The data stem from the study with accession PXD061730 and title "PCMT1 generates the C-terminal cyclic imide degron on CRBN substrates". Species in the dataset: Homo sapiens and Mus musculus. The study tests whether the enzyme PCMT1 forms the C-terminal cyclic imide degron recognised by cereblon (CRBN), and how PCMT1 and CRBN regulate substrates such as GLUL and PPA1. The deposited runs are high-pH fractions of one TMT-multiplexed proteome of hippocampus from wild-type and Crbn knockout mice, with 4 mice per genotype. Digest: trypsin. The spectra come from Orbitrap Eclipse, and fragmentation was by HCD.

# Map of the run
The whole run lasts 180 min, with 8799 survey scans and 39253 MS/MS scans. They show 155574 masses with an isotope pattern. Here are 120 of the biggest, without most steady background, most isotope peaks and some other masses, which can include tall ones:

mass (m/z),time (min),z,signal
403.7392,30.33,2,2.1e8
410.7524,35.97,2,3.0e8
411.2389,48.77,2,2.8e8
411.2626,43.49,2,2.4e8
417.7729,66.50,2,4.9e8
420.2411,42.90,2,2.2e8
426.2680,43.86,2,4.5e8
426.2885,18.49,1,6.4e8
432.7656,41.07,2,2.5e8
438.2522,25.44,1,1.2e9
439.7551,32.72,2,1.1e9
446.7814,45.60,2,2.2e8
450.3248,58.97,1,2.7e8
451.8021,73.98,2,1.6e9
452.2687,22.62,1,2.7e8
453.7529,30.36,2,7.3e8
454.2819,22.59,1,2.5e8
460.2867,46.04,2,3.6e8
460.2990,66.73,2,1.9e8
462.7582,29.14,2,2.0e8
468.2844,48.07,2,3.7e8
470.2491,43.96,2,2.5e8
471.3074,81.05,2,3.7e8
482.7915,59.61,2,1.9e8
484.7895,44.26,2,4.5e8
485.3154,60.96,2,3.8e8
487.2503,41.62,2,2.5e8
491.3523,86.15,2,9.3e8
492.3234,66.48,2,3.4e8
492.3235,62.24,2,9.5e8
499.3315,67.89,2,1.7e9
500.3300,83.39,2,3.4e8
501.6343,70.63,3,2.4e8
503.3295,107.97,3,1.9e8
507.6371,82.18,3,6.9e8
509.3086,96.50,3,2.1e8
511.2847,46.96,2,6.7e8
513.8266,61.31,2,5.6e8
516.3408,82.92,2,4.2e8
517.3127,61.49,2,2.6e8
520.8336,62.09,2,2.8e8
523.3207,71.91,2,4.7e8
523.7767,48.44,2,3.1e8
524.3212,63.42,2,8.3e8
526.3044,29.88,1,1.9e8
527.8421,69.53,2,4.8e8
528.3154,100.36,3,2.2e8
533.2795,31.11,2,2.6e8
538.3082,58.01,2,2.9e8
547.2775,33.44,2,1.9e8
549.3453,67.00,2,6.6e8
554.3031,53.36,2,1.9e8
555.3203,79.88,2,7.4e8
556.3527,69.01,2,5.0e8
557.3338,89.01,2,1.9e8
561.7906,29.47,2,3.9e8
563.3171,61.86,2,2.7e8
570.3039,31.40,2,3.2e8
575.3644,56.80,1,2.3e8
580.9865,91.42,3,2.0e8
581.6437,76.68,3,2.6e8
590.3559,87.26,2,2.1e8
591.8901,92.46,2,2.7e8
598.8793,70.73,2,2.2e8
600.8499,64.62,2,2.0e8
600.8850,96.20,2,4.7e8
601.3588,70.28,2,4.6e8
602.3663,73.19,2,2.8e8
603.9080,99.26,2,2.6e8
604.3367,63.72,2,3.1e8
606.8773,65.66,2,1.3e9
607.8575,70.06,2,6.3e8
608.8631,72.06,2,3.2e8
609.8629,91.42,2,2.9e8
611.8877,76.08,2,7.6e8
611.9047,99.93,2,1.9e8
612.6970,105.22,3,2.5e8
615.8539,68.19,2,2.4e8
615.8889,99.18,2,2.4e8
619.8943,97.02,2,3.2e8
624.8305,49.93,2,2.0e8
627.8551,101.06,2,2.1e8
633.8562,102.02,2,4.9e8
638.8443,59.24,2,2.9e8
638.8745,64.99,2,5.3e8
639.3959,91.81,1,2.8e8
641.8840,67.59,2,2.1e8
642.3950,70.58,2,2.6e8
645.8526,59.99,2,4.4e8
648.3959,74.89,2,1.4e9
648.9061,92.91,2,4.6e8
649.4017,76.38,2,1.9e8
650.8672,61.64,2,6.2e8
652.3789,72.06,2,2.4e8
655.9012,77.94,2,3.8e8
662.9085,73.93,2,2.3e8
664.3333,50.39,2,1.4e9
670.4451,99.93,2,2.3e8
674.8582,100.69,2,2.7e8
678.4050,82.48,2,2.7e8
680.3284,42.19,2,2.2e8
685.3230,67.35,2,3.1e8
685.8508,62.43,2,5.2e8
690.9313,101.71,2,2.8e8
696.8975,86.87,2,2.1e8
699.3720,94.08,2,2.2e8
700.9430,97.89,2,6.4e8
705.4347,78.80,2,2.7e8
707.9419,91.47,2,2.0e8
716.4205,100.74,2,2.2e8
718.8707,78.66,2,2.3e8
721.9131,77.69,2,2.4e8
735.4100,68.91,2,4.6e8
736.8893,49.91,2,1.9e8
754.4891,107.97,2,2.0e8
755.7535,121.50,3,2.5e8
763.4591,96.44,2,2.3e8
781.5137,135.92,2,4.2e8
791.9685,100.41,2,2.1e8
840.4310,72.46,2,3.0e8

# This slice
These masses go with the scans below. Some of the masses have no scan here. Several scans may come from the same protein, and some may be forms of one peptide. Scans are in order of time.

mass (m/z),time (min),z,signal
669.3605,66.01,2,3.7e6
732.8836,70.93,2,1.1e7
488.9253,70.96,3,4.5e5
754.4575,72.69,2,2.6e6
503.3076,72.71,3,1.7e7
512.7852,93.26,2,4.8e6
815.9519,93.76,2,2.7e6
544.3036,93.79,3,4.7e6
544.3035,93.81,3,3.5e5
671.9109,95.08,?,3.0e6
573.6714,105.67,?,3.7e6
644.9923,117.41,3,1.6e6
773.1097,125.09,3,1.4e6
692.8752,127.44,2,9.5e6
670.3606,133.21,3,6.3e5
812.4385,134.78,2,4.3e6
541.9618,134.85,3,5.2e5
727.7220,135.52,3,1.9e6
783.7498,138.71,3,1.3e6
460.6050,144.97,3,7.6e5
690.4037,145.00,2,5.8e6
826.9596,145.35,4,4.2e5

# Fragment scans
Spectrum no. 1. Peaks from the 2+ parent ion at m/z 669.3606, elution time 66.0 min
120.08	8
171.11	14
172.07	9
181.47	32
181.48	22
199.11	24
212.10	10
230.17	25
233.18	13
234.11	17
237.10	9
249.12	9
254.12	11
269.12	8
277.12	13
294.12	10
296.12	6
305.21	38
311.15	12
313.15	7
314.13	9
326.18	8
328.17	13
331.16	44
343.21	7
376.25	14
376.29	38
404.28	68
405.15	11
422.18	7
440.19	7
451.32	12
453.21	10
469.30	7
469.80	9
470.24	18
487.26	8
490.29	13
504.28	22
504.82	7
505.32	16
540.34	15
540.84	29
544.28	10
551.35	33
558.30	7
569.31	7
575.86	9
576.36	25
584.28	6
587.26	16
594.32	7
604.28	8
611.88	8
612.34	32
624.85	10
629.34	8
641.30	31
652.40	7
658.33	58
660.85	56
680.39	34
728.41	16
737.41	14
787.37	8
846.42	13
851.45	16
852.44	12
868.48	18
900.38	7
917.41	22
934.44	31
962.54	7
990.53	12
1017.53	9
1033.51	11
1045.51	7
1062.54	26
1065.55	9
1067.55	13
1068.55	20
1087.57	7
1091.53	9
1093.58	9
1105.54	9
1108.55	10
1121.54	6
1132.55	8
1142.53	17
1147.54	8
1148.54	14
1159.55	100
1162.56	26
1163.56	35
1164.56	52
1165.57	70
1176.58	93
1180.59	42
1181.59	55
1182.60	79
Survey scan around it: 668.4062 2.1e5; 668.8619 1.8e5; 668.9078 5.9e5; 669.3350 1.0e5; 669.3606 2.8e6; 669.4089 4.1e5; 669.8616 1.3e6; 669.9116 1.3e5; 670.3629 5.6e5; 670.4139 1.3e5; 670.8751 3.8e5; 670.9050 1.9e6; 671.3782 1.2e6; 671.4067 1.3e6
Leading candidate: [TMTpro]-VFEGNRPTN, 99%
Protein: Glucose-6-phosphate isomerase (Gpi, P06745)
Matched peaks:
m/z 234.11: y2
m/z 331.16: y3
m/z 487.26: y4
m/z 658.33: y6
m/z 787.37: y7
m/z 934.44: y8
m/z 404.28: b1
m/z 551.35: b2
m/z 680.39: b3
m/z 737.41: b4
m/z 851.45: b5
m/z 504.28: b6++
m/z 313.15: y3-H2O
m/z 314.13: y3-NH3
m/z 470.24: y4-NH3
m/z 584.28: y5-NH3
m/z 641.30: y6-NH3
m/z 917.41: y8-NH3
m/z 990.53: b6-NH3
m/z 594.32: b8-H2O++
m/z 376.29: a1
m/z 652.40: a3
m/z 660.85: p-NH3++
m/z 328.17: int. GNR
m/z 120.08: imm(F)
m/z 305.21: cleaved tag

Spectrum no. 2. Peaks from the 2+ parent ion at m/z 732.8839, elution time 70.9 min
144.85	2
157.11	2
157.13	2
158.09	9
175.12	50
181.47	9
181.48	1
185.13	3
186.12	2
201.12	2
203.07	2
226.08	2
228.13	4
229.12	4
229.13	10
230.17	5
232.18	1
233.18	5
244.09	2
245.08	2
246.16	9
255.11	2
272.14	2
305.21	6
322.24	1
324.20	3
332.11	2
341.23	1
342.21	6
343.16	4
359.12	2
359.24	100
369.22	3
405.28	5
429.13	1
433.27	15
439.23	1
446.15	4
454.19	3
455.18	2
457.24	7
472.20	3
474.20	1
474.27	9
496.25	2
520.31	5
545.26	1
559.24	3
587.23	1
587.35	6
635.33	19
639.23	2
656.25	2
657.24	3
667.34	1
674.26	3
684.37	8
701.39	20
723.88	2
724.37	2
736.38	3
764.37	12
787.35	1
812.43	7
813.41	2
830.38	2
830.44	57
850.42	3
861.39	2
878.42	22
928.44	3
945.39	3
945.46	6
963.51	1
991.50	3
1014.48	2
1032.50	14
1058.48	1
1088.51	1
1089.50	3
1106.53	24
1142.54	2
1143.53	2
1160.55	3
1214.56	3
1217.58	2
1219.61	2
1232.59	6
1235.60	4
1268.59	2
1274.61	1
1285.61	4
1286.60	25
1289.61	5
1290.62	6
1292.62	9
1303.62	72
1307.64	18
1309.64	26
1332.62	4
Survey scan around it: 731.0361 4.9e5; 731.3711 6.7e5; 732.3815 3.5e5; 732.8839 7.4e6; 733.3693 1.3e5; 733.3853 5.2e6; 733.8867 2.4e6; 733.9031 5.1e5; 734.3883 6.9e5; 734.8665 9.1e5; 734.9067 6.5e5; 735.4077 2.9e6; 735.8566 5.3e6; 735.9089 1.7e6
Leading candidate: [TMTpro]-QSDENLDLAR, 99%
Protein: Lon protease homolog, mitochondrial (Lonp1, Q8CGK3)
Matched peaks:
m/z 175.12: y1
m/z 246.16: y2
m/z 359.24: y3
m/z 474.27: y4
m/z 587.35: y5
m/z 701.39: y6
m/z 830.44: y7
m/z 945.46: y8
m/z 1032.50: y9
m/z 433.27: b1
m/z 520.31: b2
m/z 635.33: b3
m/z 764.37: b4
m/z 878.42: b5
m/z 991.50: b6
m/z 1106.53: b7
m/z 1219.61: b8
m/z 157.11: y1-H2O
m/z 158.09: y1-NH3
m/z 229.13: y2-NH3
m/z 341.23: y3-H2O
m/z 342.21: y3-NH3
m/z 457.24: y4-NH3
m/z 684.37: y6-NH3
m/z 812.43: y7-H2O
m/z 813.41: y7-NH3
m/z 928.44: y8-NH3
m/z 1014.48: y9-H2O
m/z 861.39: b5-NH3
m/z 1088.51: b7-H2O
m/z 1089.50: b7-NH3
m/z 405.28: a1
m/z 736.38: a4
m/z 850.42: a5
m/z 963.51: a6
m/z 723.88: p-H2O++
m/z 724.37: p-NH3++
m/z 157.13: int. LA-CO
m/z 185.13: int. LA
m/z 201.12: int. LD-CO
m/z 203.07: int. SD
m/z 226.08: int. EN-H2O
m/z 228.13: int. NL
m/z 229.12: int. LD
m/z 244.09: int. EN
m/z 245.08: int. DE
m/z 332.11: int. SDE
m/z 343.16: int. NLD
m/z 359.12: int. DEN
m/z 446.15: int. SDEN
m/z 472.20: int. DENL
m/z 305.21: cleaved tag

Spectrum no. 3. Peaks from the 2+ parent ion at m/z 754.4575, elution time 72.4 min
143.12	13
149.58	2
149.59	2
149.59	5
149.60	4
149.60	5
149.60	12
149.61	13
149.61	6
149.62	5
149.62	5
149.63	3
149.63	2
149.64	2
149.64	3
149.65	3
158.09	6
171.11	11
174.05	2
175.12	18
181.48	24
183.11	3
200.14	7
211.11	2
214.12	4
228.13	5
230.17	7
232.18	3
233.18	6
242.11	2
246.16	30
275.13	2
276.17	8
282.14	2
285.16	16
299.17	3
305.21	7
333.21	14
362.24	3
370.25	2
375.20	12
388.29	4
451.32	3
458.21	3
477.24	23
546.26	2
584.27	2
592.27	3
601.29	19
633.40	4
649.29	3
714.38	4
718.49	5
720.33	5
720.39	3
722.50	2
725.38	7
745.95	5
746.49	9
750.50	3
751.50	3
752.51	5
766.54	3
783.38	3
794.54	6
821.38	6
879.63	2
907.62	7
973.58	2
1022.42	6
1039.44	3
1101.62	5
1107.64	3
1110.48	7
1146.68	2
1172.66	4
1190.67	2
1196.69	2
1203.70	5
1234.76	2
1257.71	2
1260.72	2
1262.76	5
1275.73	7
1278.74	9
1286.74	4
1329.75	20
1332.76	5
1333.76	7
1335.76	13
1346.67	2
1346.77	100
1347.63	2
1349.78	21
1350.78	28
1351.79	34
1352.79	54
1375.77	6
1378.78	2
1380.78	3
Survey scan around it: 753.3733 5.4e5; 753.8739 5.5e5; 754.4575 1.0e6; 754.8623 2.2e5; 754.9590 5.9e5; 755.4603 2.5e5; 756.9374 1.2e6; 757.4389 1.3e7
Leading candidate: [TMTpro]-GK[TMTpro]LPEEAR, 99%
Protein: Glucose-6-phosphate isomerase (Gpi, P06745)
Matched peaks:
m/z 175.12: y1
m/z 246.16: y2
m/z 375.20: y3
m/z 601.29: y5
m/z 714.38: y6
m/z 1146.68: y7
m/z 362.24: b1
m/z 794.54: b2
m/z 907.62: b3
m/z 1262.76: b6
m/z 158.09: y1-NH3
m/z 584.27: y5-NH3
m/z 766.54: a2
m/z 879.63: a3
m/z 1234.76: a6
m/z 745.95: p-NH3++
m/z 305.21: cleaved tag

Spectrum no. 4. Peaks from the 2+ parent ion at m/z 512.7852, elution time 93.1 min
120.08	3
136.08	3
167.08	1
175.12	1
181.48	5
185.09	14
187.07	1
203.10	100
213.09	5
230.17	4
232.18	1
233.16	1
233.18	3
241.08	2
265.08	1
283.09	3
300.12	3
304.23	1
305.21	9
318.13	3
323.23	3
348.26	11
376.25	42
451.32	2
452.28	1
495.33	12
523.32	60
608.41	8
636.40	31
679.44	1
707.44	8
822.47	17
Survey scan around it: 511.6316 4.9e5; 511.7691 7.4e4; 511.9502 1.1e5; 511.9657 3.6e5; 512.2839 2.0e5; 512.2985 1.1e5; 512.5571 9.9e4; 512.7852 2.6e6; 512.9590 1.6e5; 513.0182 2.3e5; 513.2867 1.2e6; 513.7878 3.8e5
Leading candidate: [TMTpro]-AFLADPS, 95%
Protein: Large ribosomal subunit protein uL10 (Rplp0, P14869) (or a close relative)
Matched peaks:
m/z 203.10: y2
m/z 318.13: y3
m/z 376.25: b1
m/z 523.32: b2
m/z 636.40: b3
m/z 707.44: b4
m/z 822.47: b5
m/z 185.09: y2-H2O
m/z 300.12: y3-H2O
m/z 348.26: a1
m/z 495.33: a2
m/z 608.41: a3
m/z 679.44: a4
m/z 187.07: int. AD
m/z 213.09: int. DP
m/z 120.08: imm(F)
m/z 305.21: cleaved tag

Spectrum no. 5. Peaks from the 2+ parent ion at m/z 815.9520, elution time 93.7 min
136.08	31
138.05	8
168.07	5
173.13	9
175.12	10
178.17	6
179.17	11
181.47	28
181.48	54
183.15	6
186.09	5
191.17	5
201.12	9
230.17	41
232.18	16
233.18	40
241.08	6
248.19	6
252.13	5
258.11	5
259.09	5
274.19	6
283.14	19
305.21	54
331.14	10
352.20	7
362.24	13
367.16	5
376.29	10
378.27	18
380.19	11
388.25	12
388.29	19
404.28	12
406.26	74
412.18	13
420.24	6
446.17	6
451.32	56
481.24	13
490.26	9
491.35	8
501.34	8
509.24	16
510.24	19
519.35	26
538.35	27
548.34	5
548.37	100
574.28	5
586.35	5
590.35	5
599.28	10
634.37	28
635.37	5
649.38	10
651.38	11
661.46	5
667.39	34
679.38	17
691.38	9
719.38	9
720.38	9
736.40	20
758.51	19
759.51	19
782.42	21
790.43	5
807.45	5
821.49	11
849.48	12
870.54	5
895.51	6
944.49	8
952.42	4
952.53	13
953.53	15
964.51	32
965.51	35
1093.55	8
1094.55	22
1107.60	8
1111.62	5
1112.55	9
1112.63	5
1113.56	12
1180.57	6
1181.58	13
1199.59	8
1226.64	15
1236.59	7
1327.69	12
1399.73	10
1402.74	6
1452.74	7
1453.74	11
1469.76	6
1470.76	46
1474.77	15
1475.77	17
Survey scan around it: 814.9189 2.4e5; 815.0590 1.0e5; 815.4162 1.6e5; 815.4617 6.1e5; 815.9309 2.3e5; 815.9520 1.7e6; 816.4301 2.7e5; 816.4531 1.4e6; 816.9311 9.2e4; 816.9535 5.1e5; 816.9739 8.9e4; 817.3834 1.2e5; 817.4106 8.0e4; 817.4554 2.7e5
Leading candidate: [TMTpro]-TLC[Carbamidomethyl]GLDESK[TMTpro], 99%
Protein: Lon protease homolog, mitochondrial (Lonp1, Q8CGK3)
Matched peaks:
m/z 451.32: y1
m/z 538.35: y2
m/z 667.39: y3
m/z 782.42: y4
m/z 895.51: y5
m/z 952.53: y6
m/z 1112.55: y7
m/z 406.26: b1
m/z 519.35: b2
m/z 679.38: b3
m/z 736.40: b4
m/z 849.48: b5
m/z 964.51: b6
m/z 1093.55: b7
m/z 1180.57: b8
m/z 649.38: y3-H2O
m/z 1094.55: y7-H2O
m/z 501.34: b2-H2O
m/z 378.27: a1
m/z 491.35: a2
m/z 651.38: a3
m/z 821.49: a5
m/z 331.14: int. LC[Carbamidomethyl]G
m/z 446.17: int. C[Carbamidomethyl]GLD
m/z 305.21: cleaved tag
m/z 953.53: y6 isotope
m/z 965.51: b6 isotope

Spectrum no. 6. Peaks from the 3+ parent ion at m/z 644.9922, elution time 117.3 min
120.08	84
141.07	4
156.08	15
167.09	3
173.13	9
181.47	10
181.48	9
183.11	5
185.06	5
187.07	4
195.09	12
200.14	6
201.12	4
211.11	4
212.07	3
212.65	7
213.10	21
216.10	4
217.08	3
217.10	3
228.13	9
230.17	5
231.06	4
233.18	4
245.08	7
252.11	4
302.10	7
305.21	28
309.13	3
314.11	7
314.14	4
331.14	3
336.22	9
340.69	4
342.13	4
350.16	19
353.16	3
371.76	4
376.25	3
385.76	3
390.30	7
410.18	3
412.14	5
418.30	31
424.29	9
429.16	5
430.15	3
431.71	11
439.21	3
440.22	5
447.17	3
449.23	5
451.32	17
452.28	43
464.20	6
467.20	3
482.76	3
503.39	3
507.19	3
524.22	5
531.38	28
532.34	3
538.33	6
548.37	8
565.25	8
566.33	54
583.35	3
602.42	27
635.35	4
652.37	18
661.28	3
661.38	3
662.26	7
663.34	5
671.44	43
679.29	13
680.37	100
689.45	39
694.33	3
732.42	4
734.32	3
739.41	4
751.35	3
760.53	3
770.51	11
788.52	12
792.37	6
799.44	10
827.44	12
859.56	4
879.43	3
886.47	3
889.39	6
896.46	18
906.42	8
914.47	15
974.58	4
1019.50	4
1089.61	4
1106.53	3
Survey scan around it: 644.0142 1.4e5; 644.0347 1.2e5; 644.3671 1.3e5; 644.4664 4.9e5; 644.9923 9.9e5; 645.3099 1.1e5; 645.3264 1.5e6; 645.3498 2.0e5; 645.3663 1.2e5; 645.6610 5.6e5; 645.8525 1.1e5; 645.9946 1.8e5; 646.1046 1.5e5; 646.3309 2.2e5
Leading candidate: [TMTpro]-FNNFSLNLNTNHGH, 99%
Protein: Glucose-6-phosphate isomerase (Gpi, P06745)
Matched peaks:
m/z 156.08: y1
m/z 213.10: y2
m/z 350.16: y3
m/z 464.20: y4
m/z 565.25: y5
m/z 679.29: y6
m/z 792.37: y7
m/z 906.42: y8
m/z 1019.50: y9
m/z 1106.53: y10
m/z 452.28: b1
m/z 566.33: b2
m/z 680.37: b3
m/z 827.44: b4
m/z 914.47: b5
m/z 195.09: y2-H2O
m/z 447.17: y4-NH3
m/z 661.28: y6-H2O
m/z 662.26: y6-NH3
m/z 331.14: y6-H2O++
m/z 889.39: y8-NH3
m/z 663.34: b3-NH3
m/z 896.46: b5-H2O
m/z 424.29: a1
m/z 538.33: a2
m/z 652.37: a3
m/z 799.44: a4
m/z 886.47: a5
m/z 173.13: int. SL-CO
m/z 183.11: int. SL-H2O
m/z 200.14: int. LN-CO
m/z 201.12: int. SL
m/z 216.10: int. NT
m/z 228.13: int. LN
m/z 252.11: int. NH
m/z 309.13: int. NHG
m/z 353.16: int. TNH
m/z 410.18: int. TNHG
m/z 467.20: int. NTNH
m/z 120.08: imm(F)
m/z 305.21: cleaved tag

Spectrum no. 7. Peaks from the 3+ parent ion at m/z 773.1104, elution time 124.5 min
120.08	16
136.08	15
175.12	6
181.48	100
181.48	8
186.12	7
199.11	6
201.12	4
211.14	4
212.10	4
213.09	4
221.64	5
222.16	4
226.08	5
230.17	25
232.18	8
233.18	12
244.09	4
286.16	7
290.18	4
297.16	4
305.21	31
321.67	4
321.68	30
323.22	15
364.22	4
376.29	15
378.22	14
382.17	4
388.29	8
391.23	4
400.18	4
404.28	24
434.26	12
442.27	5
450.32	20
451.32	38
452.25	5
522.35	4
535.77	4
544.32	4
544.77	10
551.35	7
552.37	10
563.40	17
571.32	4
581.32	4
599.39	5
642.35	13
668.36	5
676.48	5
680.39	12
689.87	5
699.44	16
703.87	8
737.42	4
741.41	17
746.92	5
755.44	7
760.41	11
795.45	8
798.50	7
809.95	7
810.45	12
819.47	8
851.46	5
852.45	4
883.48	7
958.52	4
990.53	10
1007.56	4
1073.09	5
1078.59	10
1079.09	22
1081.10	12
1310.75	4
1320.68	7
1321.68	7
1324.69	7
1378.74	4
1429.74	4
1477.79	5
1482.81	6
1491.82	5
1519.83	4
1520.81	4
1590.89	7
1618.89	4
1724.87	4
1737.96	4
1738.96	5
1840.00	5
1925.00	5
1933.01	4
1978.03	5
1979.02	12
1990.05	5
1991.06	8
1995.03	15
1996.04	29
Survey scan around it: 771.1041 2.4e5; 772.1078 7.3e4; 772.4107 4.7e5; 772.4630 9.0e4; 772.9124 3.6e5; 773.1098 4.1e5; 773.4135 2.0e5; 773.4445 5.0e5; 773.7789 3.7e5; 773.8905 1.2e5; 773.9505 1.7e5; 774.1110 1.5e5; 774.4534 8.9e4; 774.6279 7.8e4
Relative to scan 1, the neutral mass is about 979.60 Da heavier. Shared peaks include that scan's b1, b2, b3, b4 and b5.
Leading candidate: [TMTpro]-VFEGNRPTNSIVFTK[TMTpro], 99%
Protein: Glucose-6-phosphate isomerase (Gpi, P06745)
Matched peaks:
m/z 451.32: y1
m/z 552.37: y2
m/z 699.44: y3
m/z 798.50: y4
m/z 819.47: y12++
m/z 404.28: b1
m/z 551.35: b2
m/z 680.39: b3
m/z 737.42: b4
m/z 851.46: b5
m/z 1007.56: b6
m/z 703.87: b10++
m/z 1519.83: b11
m/z 760.41: b11++
m/z 1618.89: b12
m/z 809.95: b12++
m/z 883.48: b13++
m/z 990.53: b6-NH3
m/z 376.29: a1
m/z 1491.82: a11
m/z 1590.89: a12
m/z 400.18: int. PTNS
m/z 120.08: imm(F)
m/z 305.21: cleaved tag
m/z 810.45: b12++ isotope

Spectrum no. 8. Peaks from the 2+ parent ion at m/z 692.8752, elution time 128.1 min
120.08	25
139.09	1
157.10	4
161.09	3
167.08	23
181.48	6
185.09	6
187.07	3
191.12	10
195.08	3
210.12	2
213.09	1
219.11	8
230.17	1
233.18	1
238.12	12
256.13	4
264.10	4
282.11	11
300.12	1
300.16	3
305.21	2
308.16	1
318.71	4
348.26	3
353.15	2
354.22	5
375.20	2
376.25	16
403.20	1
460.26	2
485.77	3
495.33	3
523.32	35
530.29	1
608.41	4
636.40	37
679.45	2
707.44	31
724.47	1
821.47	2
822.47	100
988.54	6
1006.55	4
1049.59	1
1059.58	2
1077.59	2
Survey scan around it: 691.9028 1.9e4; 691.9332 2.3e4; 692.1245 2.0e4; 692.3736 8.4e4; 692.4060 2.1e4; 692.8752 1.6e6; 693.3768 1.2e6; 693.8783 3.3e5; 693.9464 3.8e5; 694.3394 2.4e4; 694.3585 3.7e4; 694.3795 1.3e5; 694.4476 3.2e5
Compared with scan 4, this peptide measures about 360.18 Da heavier. Recurring here: that scan's b1, b2, b3, b4 and b5.
Leading candidate: [TMTpro]-AFLADPSAFAA, 99%
Protein: Large ribosomal subunit protein uL10 (Rplp0, P14869)
Matched peaks:
m/z 161.09: y2
m/z 308.16: y3
m/z 376.25: b1
m/z 523.32: b2
m/z 636.40: b3
m/z 707.44: b4
m/z 822.47: b5
m/z 1006.55: b7
m/z 1077.59: b8
m/z 988.54: b7-H2O
m/z 1059.58: b8-H2O
m/z 348.26: a1
m/z 495.33: a2
m/z 608.41: a3
m/z 679.45: a4
m/z 1049.59: a8
m/z 157.10: int. PS-CO
m/z 167.08: int. PS-H2O
m/z 185.09: int. PS
m/z 187.07: int. AD
m/z 191.12: int. AF-CO
m/z 213.09: int. DP
m/z 219.11: int. AF
m/z 238.12: int. PSA-H2O
m/z 256.13: int. PSA
m/z 282.11: int. DPS-H2O
m/z 300.12: int. DPS
m/z 300.16: int. LAD
m/z 403.20: int. PSAF
m/z 120.08: imm(F)
m/z 305.21: cleaved tag

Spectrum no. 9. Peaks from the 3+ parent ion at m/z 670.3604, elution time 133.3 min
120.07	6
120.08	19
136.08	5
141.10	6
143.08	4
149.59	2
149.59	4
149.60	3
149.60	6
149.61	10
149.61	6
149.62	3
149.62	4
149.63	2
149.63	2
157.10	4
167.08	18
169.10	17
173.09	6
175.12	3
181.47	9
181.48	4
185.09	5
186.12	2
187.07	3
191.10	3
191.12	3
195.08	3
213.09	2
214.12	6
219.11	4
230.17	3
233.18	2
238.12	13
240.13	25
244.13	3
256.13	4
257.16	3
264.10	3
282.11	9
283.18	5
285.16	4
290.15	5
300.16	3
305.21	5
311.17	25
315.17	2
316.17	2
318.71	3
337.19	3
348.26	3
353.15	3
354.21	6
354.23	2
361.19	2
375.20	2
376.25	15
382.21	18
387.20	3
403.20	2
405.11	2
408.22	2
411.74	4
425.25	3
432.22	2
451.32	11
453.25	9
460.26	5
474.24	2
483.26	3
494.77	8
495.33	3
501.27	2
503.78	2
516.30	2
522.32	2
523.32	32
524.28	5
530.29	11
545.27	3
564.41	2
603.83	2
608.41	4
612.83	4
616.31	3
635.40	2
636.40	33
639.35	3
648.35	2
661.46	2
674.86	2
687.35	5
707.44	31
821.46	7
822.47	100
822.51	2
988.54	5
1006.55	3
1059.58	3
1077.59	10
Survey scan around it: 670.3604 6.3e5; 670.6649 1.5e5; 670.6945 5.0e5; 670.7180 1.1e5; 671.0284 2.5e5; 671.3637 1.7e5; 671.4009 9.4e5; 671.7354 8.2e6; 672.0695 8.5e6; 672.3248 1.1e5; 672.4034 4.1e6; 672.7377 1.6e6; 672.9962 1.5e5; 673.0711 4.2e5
Compared with scan 8, the neutral mass is about 624.32 Da heavier. Recurring here: scan 8's b1, b2, b3, b4, b5, b7 and b8.
Leading candidate: [TMTpro]-AFLADPSAFAAAAPAAAAT, 99%
Protein: Large ribosomal subunit protein uL10 (Rplp0, P14869)
Matched peaks:
m/z 120.07: y1
m/z 191.10: y2
m/z 501.27: y6
m/z 376.25: b1
m/z 523.32: b2
m/z 636.40: b3
m/z 707.44: b4
m/z 822.47: b5
m/z 1006.55: b7
m/z 1077.59: b8
m/z 173.09: y2-H2O
m/z 244.13: y3-H2O
m/z 315.17: y4-H2O
m/z 483.26: y6-H2O
m/z 988.54: b7-H2O
m/z 1059.58: b8-H2O
m/z 348.26: a1
m/z 495.33: a2
m/z 608.41: a3
m/z 141.10: int. AP-CO
m/z 143.08: int. AA
m/z 157.10: int. PS-CO
m/z 167.08: int. PS-H2O
m/z 169.10: int. AP
m/z 185.09: int. PS
m/z 187.07: int. AD
m/z 191.12: int. AF-CO
m/z 213.09: int. DP
m/z 214.12: int. AAA
m/z 219.11: int. AF
m/z 238.12: int. PSA-H2O
m/z 240.13: int. AAP
m/z 256.13: int. PSA
m/z 285.16: int. AAAA
m/z 290.15: int. AFA
m/z 300.16: int. LAD
m/z 311.17: int. AAAP
m/z 361.19: int. AFAA
m/z 382.21: int. PAAAA
m/z 403.20: int. PSAF
m/z 474.24: int. PSAFA
m/z 545.27: int. PSAFAA
m/z 120.08: imm(F)
m/z 305.21: cleaved tag

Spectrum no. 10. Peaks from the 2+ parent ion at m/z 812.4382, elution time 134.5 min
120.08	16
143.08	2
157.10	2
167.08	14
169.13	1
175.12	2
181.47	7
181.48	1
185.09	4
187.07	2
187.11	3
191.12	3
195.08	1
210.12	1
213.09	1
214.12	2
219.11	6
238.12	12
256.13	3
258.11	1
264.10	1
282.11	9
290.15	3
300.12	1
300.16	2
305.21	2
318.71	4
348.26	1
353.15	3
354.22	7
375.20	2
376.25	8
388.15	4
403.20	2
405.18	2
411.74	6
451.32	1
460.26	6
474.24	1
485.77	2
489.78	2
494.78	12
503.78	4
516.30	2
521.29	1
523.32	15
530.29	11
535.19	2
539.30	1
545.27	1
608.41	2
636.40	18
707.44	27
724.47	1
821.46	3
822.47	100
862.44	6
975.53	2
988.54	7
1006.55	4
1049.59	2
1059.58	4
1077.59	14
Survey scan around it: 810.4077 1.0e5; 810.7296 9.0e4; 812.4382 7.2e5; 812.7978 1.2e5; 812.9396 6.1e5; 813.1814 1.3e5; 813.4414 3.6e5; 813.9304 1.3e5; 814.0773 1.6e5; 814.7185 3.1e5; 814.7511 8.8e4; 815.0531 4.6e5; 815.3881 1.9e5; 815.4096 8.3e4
Against scan 8, this peptide measures about 239.13 Da heavier. The peaks in common include scan 8's b1, b2, b3, b4, b5, b7 and b8.
Leading candidate: [TMTpro]-AFLADPSAFAAAAP, 99%
Protein: Large ribosomal subunit protein uL10 (Rplp0, P14869)
Matched peaks:
m/z 187.11: y2
m/z 376.25: b1
m/z 523.32: b2
m/z 636.40: b3
m/z 707.44: b4
m/z 822.47: b5
m/z 1006.55: b7
m/z 1077.59: b8
m/z 988.54: b7-H2O
m/z 1059.58: b8-H2O
m/z 348.26: a1
m/z 608.41: a3
m/z 1049.59: a8
m/z 143.08: int. AA
m/z 157.10: int. PS-CO
m/z 167.08: int. PS-H2O
m/z 185.09: int. PS
m/z 187.07: int. AD
m/z 191.12: int. AF-CO
m/z 213.09: int. DP
m/z 214.12: int. AAA
m/z 219.11: int. AF
m/z 238.12: int. PSA-H2O
m/z 256.13: int. PSA
m/z 282.11: int. DPS-H2O
m/z 290.15: int. AFA
m/z 300.12: int. DPS
m/z 300.16: int. LAD
m/z 403.20: int. PSAF
m/z 474.24: int. PSAFA
m/z 545.27: int. PSAFAA
m/z 120.08: imm(F)
m/z 305.21: cleaved tag

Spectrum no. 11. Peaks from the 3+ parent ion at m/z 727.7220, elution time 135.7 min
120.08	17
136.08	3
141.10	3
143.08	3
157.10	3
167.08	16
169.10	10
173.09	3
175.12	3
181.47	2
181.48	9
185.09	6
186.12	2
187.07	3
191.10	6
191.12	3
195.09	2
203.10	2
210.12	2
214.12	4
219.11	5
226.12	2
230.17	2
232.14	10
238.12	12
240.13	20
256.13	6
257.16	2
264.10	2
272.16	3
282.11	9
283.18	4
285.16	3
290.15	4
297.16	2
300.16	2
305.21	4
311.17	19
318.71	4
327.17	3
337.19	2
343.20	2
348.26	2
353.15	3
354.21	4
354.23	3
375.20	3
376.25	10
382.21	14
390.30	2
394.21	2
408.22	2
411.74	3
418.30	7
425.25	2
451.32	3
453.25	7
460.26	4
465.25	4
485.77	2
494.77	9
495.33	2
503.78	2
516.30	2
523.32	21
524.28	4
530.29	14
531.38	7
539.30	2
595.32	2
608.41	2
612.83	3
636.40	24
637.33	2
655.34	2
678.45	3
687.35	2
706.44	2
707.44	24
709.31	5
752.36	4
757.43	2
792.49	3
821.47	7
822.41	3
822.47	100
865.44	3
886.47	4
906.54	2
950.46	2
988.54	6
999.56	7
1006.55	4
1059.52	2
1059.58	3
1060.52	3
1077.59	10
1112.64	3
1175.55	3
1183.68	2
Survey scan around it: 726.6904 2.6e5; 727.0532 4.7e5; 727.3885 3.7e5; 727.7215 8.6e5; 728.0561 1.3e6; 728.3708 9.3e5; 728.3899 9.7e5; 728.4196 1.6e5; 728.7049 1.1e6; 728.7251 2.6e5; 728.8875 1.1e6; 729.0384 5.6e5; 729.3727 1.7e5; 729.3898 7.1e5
Against scan 9, the neutral mass is about 172.08 Da heavier. Shared peaks include scan 9's b1, b2, b3, b4, b5, b7 and b8.
Leading candidate: [TMTpro]-AFLADPSAFAAAAPAAAATTA, 90%
Protein: Large ribosomal subunit protein uL10 (Rplp0, P14869)
Matched peaks:
m/z 191.10: y2
m/z 376.25: b1
m/z 523.32: b2
m/z 636.40: b3
m/z 707.44: b4
m/z 822.47: b5
m/z 1006.55: b7
m/z 1077.59: b8
m/z 173.09: y2-H2O
m/z 655.34: y8-H2O
m/z 988.54: b7-H2O
m/z 1059.58: b8-H2O
m/z 348.26: a1
m/z 495.33: a2
m/z 608.41: a3
m/z 214.12: int. AAA
m/z 238.12: int. PSA-H2O
m/z 240.13: int. AAP
m/z 256.13: int. PSA
m/z 285.16: int. AAAA
m/z 290.15: int. AFA
m/z 300.16: int. LAD
m/z 311.17: int. AAAP
m/z 382.21: int. PAAAA
m/z 120.08: imm(F)
m/z 305.21: cleaved tag

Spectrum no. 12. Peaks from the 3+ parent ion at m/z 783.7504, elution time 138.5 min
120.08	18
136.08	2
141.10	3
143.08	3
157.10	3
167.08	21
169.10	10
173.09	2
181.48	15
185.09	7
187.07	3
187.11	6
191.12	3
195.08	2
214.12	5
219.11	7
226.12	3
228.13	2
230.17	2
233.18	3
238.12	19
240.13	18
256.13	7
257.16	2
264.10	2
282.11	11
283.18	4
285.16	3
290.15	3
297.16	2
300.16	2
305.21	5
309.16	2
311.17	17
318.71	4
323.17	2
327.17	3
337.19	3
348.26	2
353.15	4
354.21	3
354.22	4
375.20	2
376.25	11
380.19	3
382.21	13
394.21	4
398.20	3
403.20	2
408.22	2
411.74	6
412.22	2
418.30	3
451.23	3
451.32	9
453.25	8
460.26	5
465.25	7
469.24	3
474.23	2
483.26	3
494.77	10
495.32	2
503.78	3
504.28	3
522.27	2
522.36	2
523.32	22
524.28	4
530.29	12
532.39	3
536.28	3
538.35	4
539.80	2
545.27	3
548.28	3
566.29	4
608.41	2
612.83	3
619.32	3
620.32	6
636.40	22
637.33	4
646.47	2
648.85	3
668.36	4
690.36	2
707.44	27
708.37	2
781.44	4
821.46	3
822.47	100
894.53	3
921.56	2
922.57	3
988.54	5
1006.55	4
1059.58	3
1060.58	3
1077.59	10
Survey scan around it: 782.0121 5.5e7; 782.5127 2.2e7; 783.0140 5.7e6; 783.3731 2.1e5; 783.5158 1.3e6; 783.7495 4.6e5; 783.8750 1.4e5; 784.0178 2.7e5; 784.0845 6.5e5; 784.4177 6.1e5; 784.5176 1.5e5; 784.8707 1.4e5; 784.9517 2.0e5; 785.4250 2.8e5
Compared with scan 11, the neutral mass is about 168.09 Da heavier. Recurring here: scan 11's b1, b2, b3, b4, b5, b7 and b8.
Leading candidate: [TMTpro]-AFLADPSAFAAAAPAAAATTAAP, 90%
Protein: Large ribosomal subunit protein uL10 (Rplp0, P14869)
Matched peaks:
m/z 187.11: y2
m/z 376.25: b1
m/z 523.32: b2
m/z 636.40: b3
m/z 707.44: b4
m/z 822.47: b5
m/z 1006.55: b7
m/z 1077.59: b8
m/z 169.10: y2-H2O
m/z 240.13: y3-H2O
m/z 988.54: b7-H2O
m/z 1059.58: b8-H2O
m/z 348.26: a1
m/z 495.32: a2
m/z 608.41: a3
m/z 214.12: int. AAA
m/z 238.12: int. PSA-H2O
m/z 256.13: int. PSA
m/z 285.16: int. AAAA
m/z 290.15: int. AFA
m/z 300.16: int. LAD
m/z 311.17: int. AAAP
m/z 382.21: int. PAAAA
m/z 403.20: int. PSAF
m/z 474.23: int. PSAFA
m/z 483.26: int. PAAAAT
m/z 545.27: int. PSAFAA
m/z 120.08: imm(F)
m/z 305.21: cleaved tag
m/z 1060.58: b8-H2O isotope

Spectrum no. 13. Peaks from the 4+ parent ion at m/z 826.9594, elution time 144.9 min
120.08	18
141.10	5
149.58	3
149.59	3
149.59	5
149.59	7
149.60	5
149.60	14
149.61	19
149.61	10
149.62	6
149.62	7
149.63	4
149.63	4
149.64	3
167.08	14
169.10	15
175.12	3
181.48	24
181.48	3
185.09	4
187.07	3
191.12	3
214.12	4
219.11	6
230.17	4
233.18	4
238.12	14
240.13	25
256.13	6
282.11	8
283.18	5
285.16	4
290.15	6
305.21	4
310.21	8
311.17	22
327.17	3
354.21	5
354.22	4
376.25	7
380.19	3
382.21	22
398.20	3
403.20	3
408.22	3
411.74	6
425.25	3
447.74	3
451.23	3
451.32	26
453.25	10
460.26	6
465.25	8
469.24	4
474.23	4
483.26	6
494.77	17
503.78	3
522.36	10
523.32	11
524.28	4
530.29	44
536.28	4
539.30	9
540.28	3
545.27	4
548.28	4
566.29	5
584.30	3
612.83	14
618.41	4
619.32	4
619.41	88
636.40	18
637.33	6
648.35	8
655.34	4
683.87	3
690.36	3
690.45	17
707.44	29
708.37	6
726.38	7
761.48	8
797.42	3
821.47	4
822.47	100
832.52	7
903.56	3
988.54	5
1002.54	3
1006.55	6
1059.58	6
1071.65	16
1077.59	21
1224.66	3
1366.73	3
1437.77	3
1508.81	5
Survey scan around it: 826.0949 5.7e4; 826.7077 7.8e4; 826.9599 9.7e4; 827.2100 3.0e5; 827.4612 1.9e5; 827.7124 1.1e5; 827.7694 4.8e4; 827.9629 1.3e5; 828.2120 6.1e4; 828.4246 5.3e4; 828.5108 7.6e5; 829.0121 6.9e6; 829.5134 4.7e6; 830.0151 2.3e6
Against scan 12, the neutral mass is about 955.58 Da heavier. The peaks in common include that scan's b1, b2, b3, b4, b5, b7 and b8.
Leading candidate: [TMTpro]-AFLADPSAFAAAAPAAAATTAAPAAAAAPAK[TMTpro], 99%
Protein: Large ribosomal subunit protein uL10 (Rplp0, P14869)
Matched peaks:
m/z 451.32: y1
m/z 522.36: y2
m/z 619.41: y3
m/z 310.21: y3++
m/z 690.45: y4
m/z 761.48: y5
m/z 832.52: y6
m/z 903.56: y7
m/z 1071.65: y9
m/z 376.25: b1
m/z 523.32: b2
m/z 636.40: b3
m/z 707.44: b4
m/z 822.47: b5
m/z 1006.55: b7
m/z 1077.59: b8
m/z 1224.66: b9
m/z 1366.73: b11
m/z 1437.77: b12
m/z 1508.81: b13
m/z 988.54: b7-H2O
m/z 1059.58: b8-H2O
m/z 141.10: int. AP-CO
m/z 167.08: int. PS-H2O
m/z 169.10: int. AP
m/z 185.09: int. PS
m/z 187.07: int. AD
m/z 191.12: int. AF-CO
m/z 214.12: int. AAA
m/z 219.11: int. AF
m/z 238.12: int. PSA-H2O
m/z 240.13: int. AAP
m/z 256.13: int. PSA
m/z 285.16: int. AAAA
m/z 290.15: int. AFA
m/z 311.17: int. AAAP
m/z 382.21: int. PAAAA
m/z 403.20: int. PSAF
m/z 453.25: int. PAAAAA
m/z 474.23: int. PSAFA
m/z 483.26: int. PAAAAT
m/z 545.27: int. PSAFAA
m/z 120.08: imm(F)
m/z 305.21: cleaved tag

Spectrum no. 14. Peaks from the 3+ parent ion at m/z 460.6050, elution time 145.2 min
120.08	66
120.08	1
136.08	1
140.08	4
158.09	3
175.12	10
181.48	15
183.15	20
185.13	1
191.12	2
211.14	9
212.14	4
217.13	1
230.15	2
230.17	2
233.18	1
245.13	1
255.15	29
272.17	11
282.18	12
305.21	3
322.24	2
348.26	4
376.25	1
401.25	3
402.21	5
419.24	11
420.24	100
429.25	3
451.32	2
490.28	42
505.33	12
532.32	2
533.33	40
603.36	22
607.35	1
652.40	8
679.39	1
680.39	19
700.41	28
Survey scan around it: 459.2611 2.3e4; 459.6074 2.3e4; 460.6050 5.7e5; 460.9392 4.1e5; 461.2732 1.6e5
Leading candidate: [TMTpro]-DIFPIAFPR, 99%
Protein: Lon protease homolog, mitochondrial (Lonp1, Q8CGK3)
Matched peaks:
m/z 175.12: y1
m/z 272.17: y2
m/z 419.24: y3
m/z 490.28: y4
m/z 603.36: y5
m/z 700.41: y6
m/z 420.24: b1
m/z 533.33: b2
m/z 680.39: b3
m/z 158.09: y1-NH3
m/z 255.15: y2-NH3
m/z 402.21: y3-NH3
m/z 505.33: a2
m/z 652.40: a3
m/z 183.15: int. PI-CO
m/z 185.13: int. IA
m/z 211.14: int. PI
m/z 217.13: int. FP-CO
m/z 245.13: int. FP
m/z 282.18: int. PIA
m/z 429.25: int. FPIA
m/z 120.08: imm(F)
m/z 305.21: cleaved tag

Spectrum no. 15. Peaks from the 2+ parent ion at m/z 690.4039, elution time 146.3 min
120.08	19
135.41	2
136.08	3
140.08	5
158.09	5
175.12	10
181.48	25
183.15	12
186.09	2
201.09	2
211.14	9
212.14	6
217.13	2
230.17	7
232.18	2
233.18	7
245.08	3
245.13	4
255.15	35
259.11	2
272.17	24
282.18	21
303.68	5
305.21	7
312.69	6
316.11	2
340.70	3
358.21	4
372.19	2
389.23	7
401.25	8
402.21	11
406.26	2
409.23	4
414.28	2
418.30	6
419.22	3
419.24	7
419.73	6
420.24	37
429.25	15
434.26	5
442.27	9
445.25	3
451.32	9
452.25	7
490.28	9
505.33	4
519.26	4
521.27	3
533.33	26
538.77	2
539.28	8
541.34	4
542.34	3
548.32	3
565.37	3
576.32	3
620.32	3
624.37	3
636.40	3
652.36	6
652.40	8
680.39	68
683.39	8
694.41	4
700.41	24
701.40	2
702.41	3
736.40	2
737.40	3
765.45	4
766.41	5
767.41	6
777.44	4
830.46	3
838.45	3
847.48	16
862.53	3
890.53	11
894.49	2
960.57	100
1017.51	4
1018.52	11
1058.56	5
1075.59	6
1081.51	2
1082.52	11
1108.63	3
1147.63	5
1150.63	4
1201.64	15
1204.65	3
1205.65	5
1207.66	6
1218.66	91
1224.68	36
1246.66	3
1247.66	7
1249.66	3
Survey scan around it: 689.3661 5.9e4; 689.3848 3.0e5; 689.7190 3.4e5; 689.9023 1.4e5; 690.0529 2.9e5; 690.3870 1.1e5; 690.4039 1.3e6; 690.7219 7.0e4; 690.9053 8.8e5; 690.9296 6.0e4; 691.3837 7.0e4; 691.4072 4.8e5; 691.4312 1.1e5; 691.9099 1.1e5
The same neutral mass as scan 14, at another charge. Shared peaks include scan 14's b1, b2, b3, y1, y2, y3, y4 and y6.
Leading candidate: [TMTpro]-DIFPIAFPR, 99%
Protein: Lon protease homolog, mitochondrial (Lonp1, Q8CGK3)
Matched peaks:
m/z 175.12: y1
m/z 272.17: y2
m/z 419.24: y3
m/z 490.28: y4
m/z 700.41: y6
m/z 847.48: y7
m/z 960.57: y8
m/z 420.24: b1
m/z 533.33: b2
m/z 680.39: b3
m/z 777.44: b4
m/z 890.53: b5
m/z 1108.63: b7
m/z 158.09: y1-NH3
m/z 255.15: y2-NH3
m/z 402.21: y3-NH3
m/z 683.39: y6-NH3
m/z 830.46: y7-NH3
m/z 505.33: a2
m/z 652.40: a3
m/z 862.53: a5
m/z 183.15: int. PI-CO
m/z 211.14: int. PI
m/z 217.13: int. FP-CO
m/z 245.13: int. FP
m/z 282.18: int. PIA
m/z 358.21: int. IFP
m/z 429.25: int. FPIA
m/z 120.08: imm(F)
m/z 305.21: cleaved tag

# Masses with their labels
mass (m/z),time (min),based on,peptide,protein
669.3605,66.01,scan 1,[TMTpro]-VFEGNRPTN,Gpi
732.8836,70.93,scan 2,[TMTpro]-QSDENLDLAR,Lonp1
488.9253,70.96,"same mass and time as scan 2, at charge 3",[TMTpro]-QSDENLDLAR,Lonp1
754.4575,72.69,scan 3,[TMTpro]-GK[TMTpro]LPEEAR,Gpi
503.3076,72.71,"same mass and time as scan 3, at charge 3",[TMTpro]-GK[TMTpro]LPEEAR,Gpi
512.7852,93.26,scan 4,[TMTpro]-AFLADPS,Rplp0 (or a close relative)
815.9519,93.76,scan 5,[TMTpro]-TLC[Carbamidomethyl]GLDESK[TMTpro],Lonp1
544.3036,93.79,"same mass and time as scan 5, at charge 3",[TMTpro]-TLC[Carbamidomethyl]GLDESK[TMTpro],Lonp1
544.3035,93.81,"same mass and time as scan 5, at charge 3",[TMTpro]-TLC[Carbamidomethyl]GLDESK[TMTpro],Lonp1
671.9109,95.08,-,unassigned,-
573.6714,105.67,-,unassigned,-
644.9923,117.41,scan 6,[TMTpro]-FNNFSLNLNTNHGH,Gpi
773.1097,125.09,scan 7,[TMTpro]-VFEGNRPTNSIVFTK[TMTpro],Gpi
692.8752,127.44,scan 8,[TMTpro]-AFLADPSAFAA,Rplp0
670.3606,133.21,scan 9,[TMTpro]-AFLADPSAFAAAAPAAAAT,Rplp0
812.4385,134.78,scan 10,[TMTpro]-AFLADPSAFAAAAP,Rplp0
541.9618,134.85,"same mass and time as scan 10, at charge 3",[TMTpro]-AFLADPSAFAAAAP,Rplp0
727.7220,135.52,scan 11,[TMTpro]-AFLADPSAFAAAAPAAAATTA,Rplp0
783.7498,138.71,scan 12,[TMTpro]-AFLADPSAFAAAAPAAAATTAAP,Rplp0
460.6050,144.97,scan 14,[TMTpro]-DIFPIAFPR,Lonp1
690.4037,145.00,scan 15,[TMTpro]-DIFPIAFPR,Lonp1
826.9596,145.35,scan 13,[TMTpro]-AFLADPSAFAAAAPAAAATTAAPAAAAAPAK[TMTpro],Rplp0

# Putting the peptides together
- Scans 1, 3, 6 and 7: 4 peptides of Glucose-6-phosphate isomerase (Gpi, P06745). These scans cover residues 37-50, 439-446 and 467-481 of its 558 residues.
- Scans 2, 5, 14 and 15: 3 peptides of Lon protease homolog, mitochondrial (Lonp1, Q8CGK3). These scans cover residues 462-471, 669-677 and 930-938 of its 949 residues.
- Scans 4, 8, 9, 10, 11, 12 and 13: 7 peptides of Large ribosomal subunit protein uL10 (Rplp0, P14869). These scans cover residues 267-297 of its 317 residues. 1 of the peptides could also come from a close relative.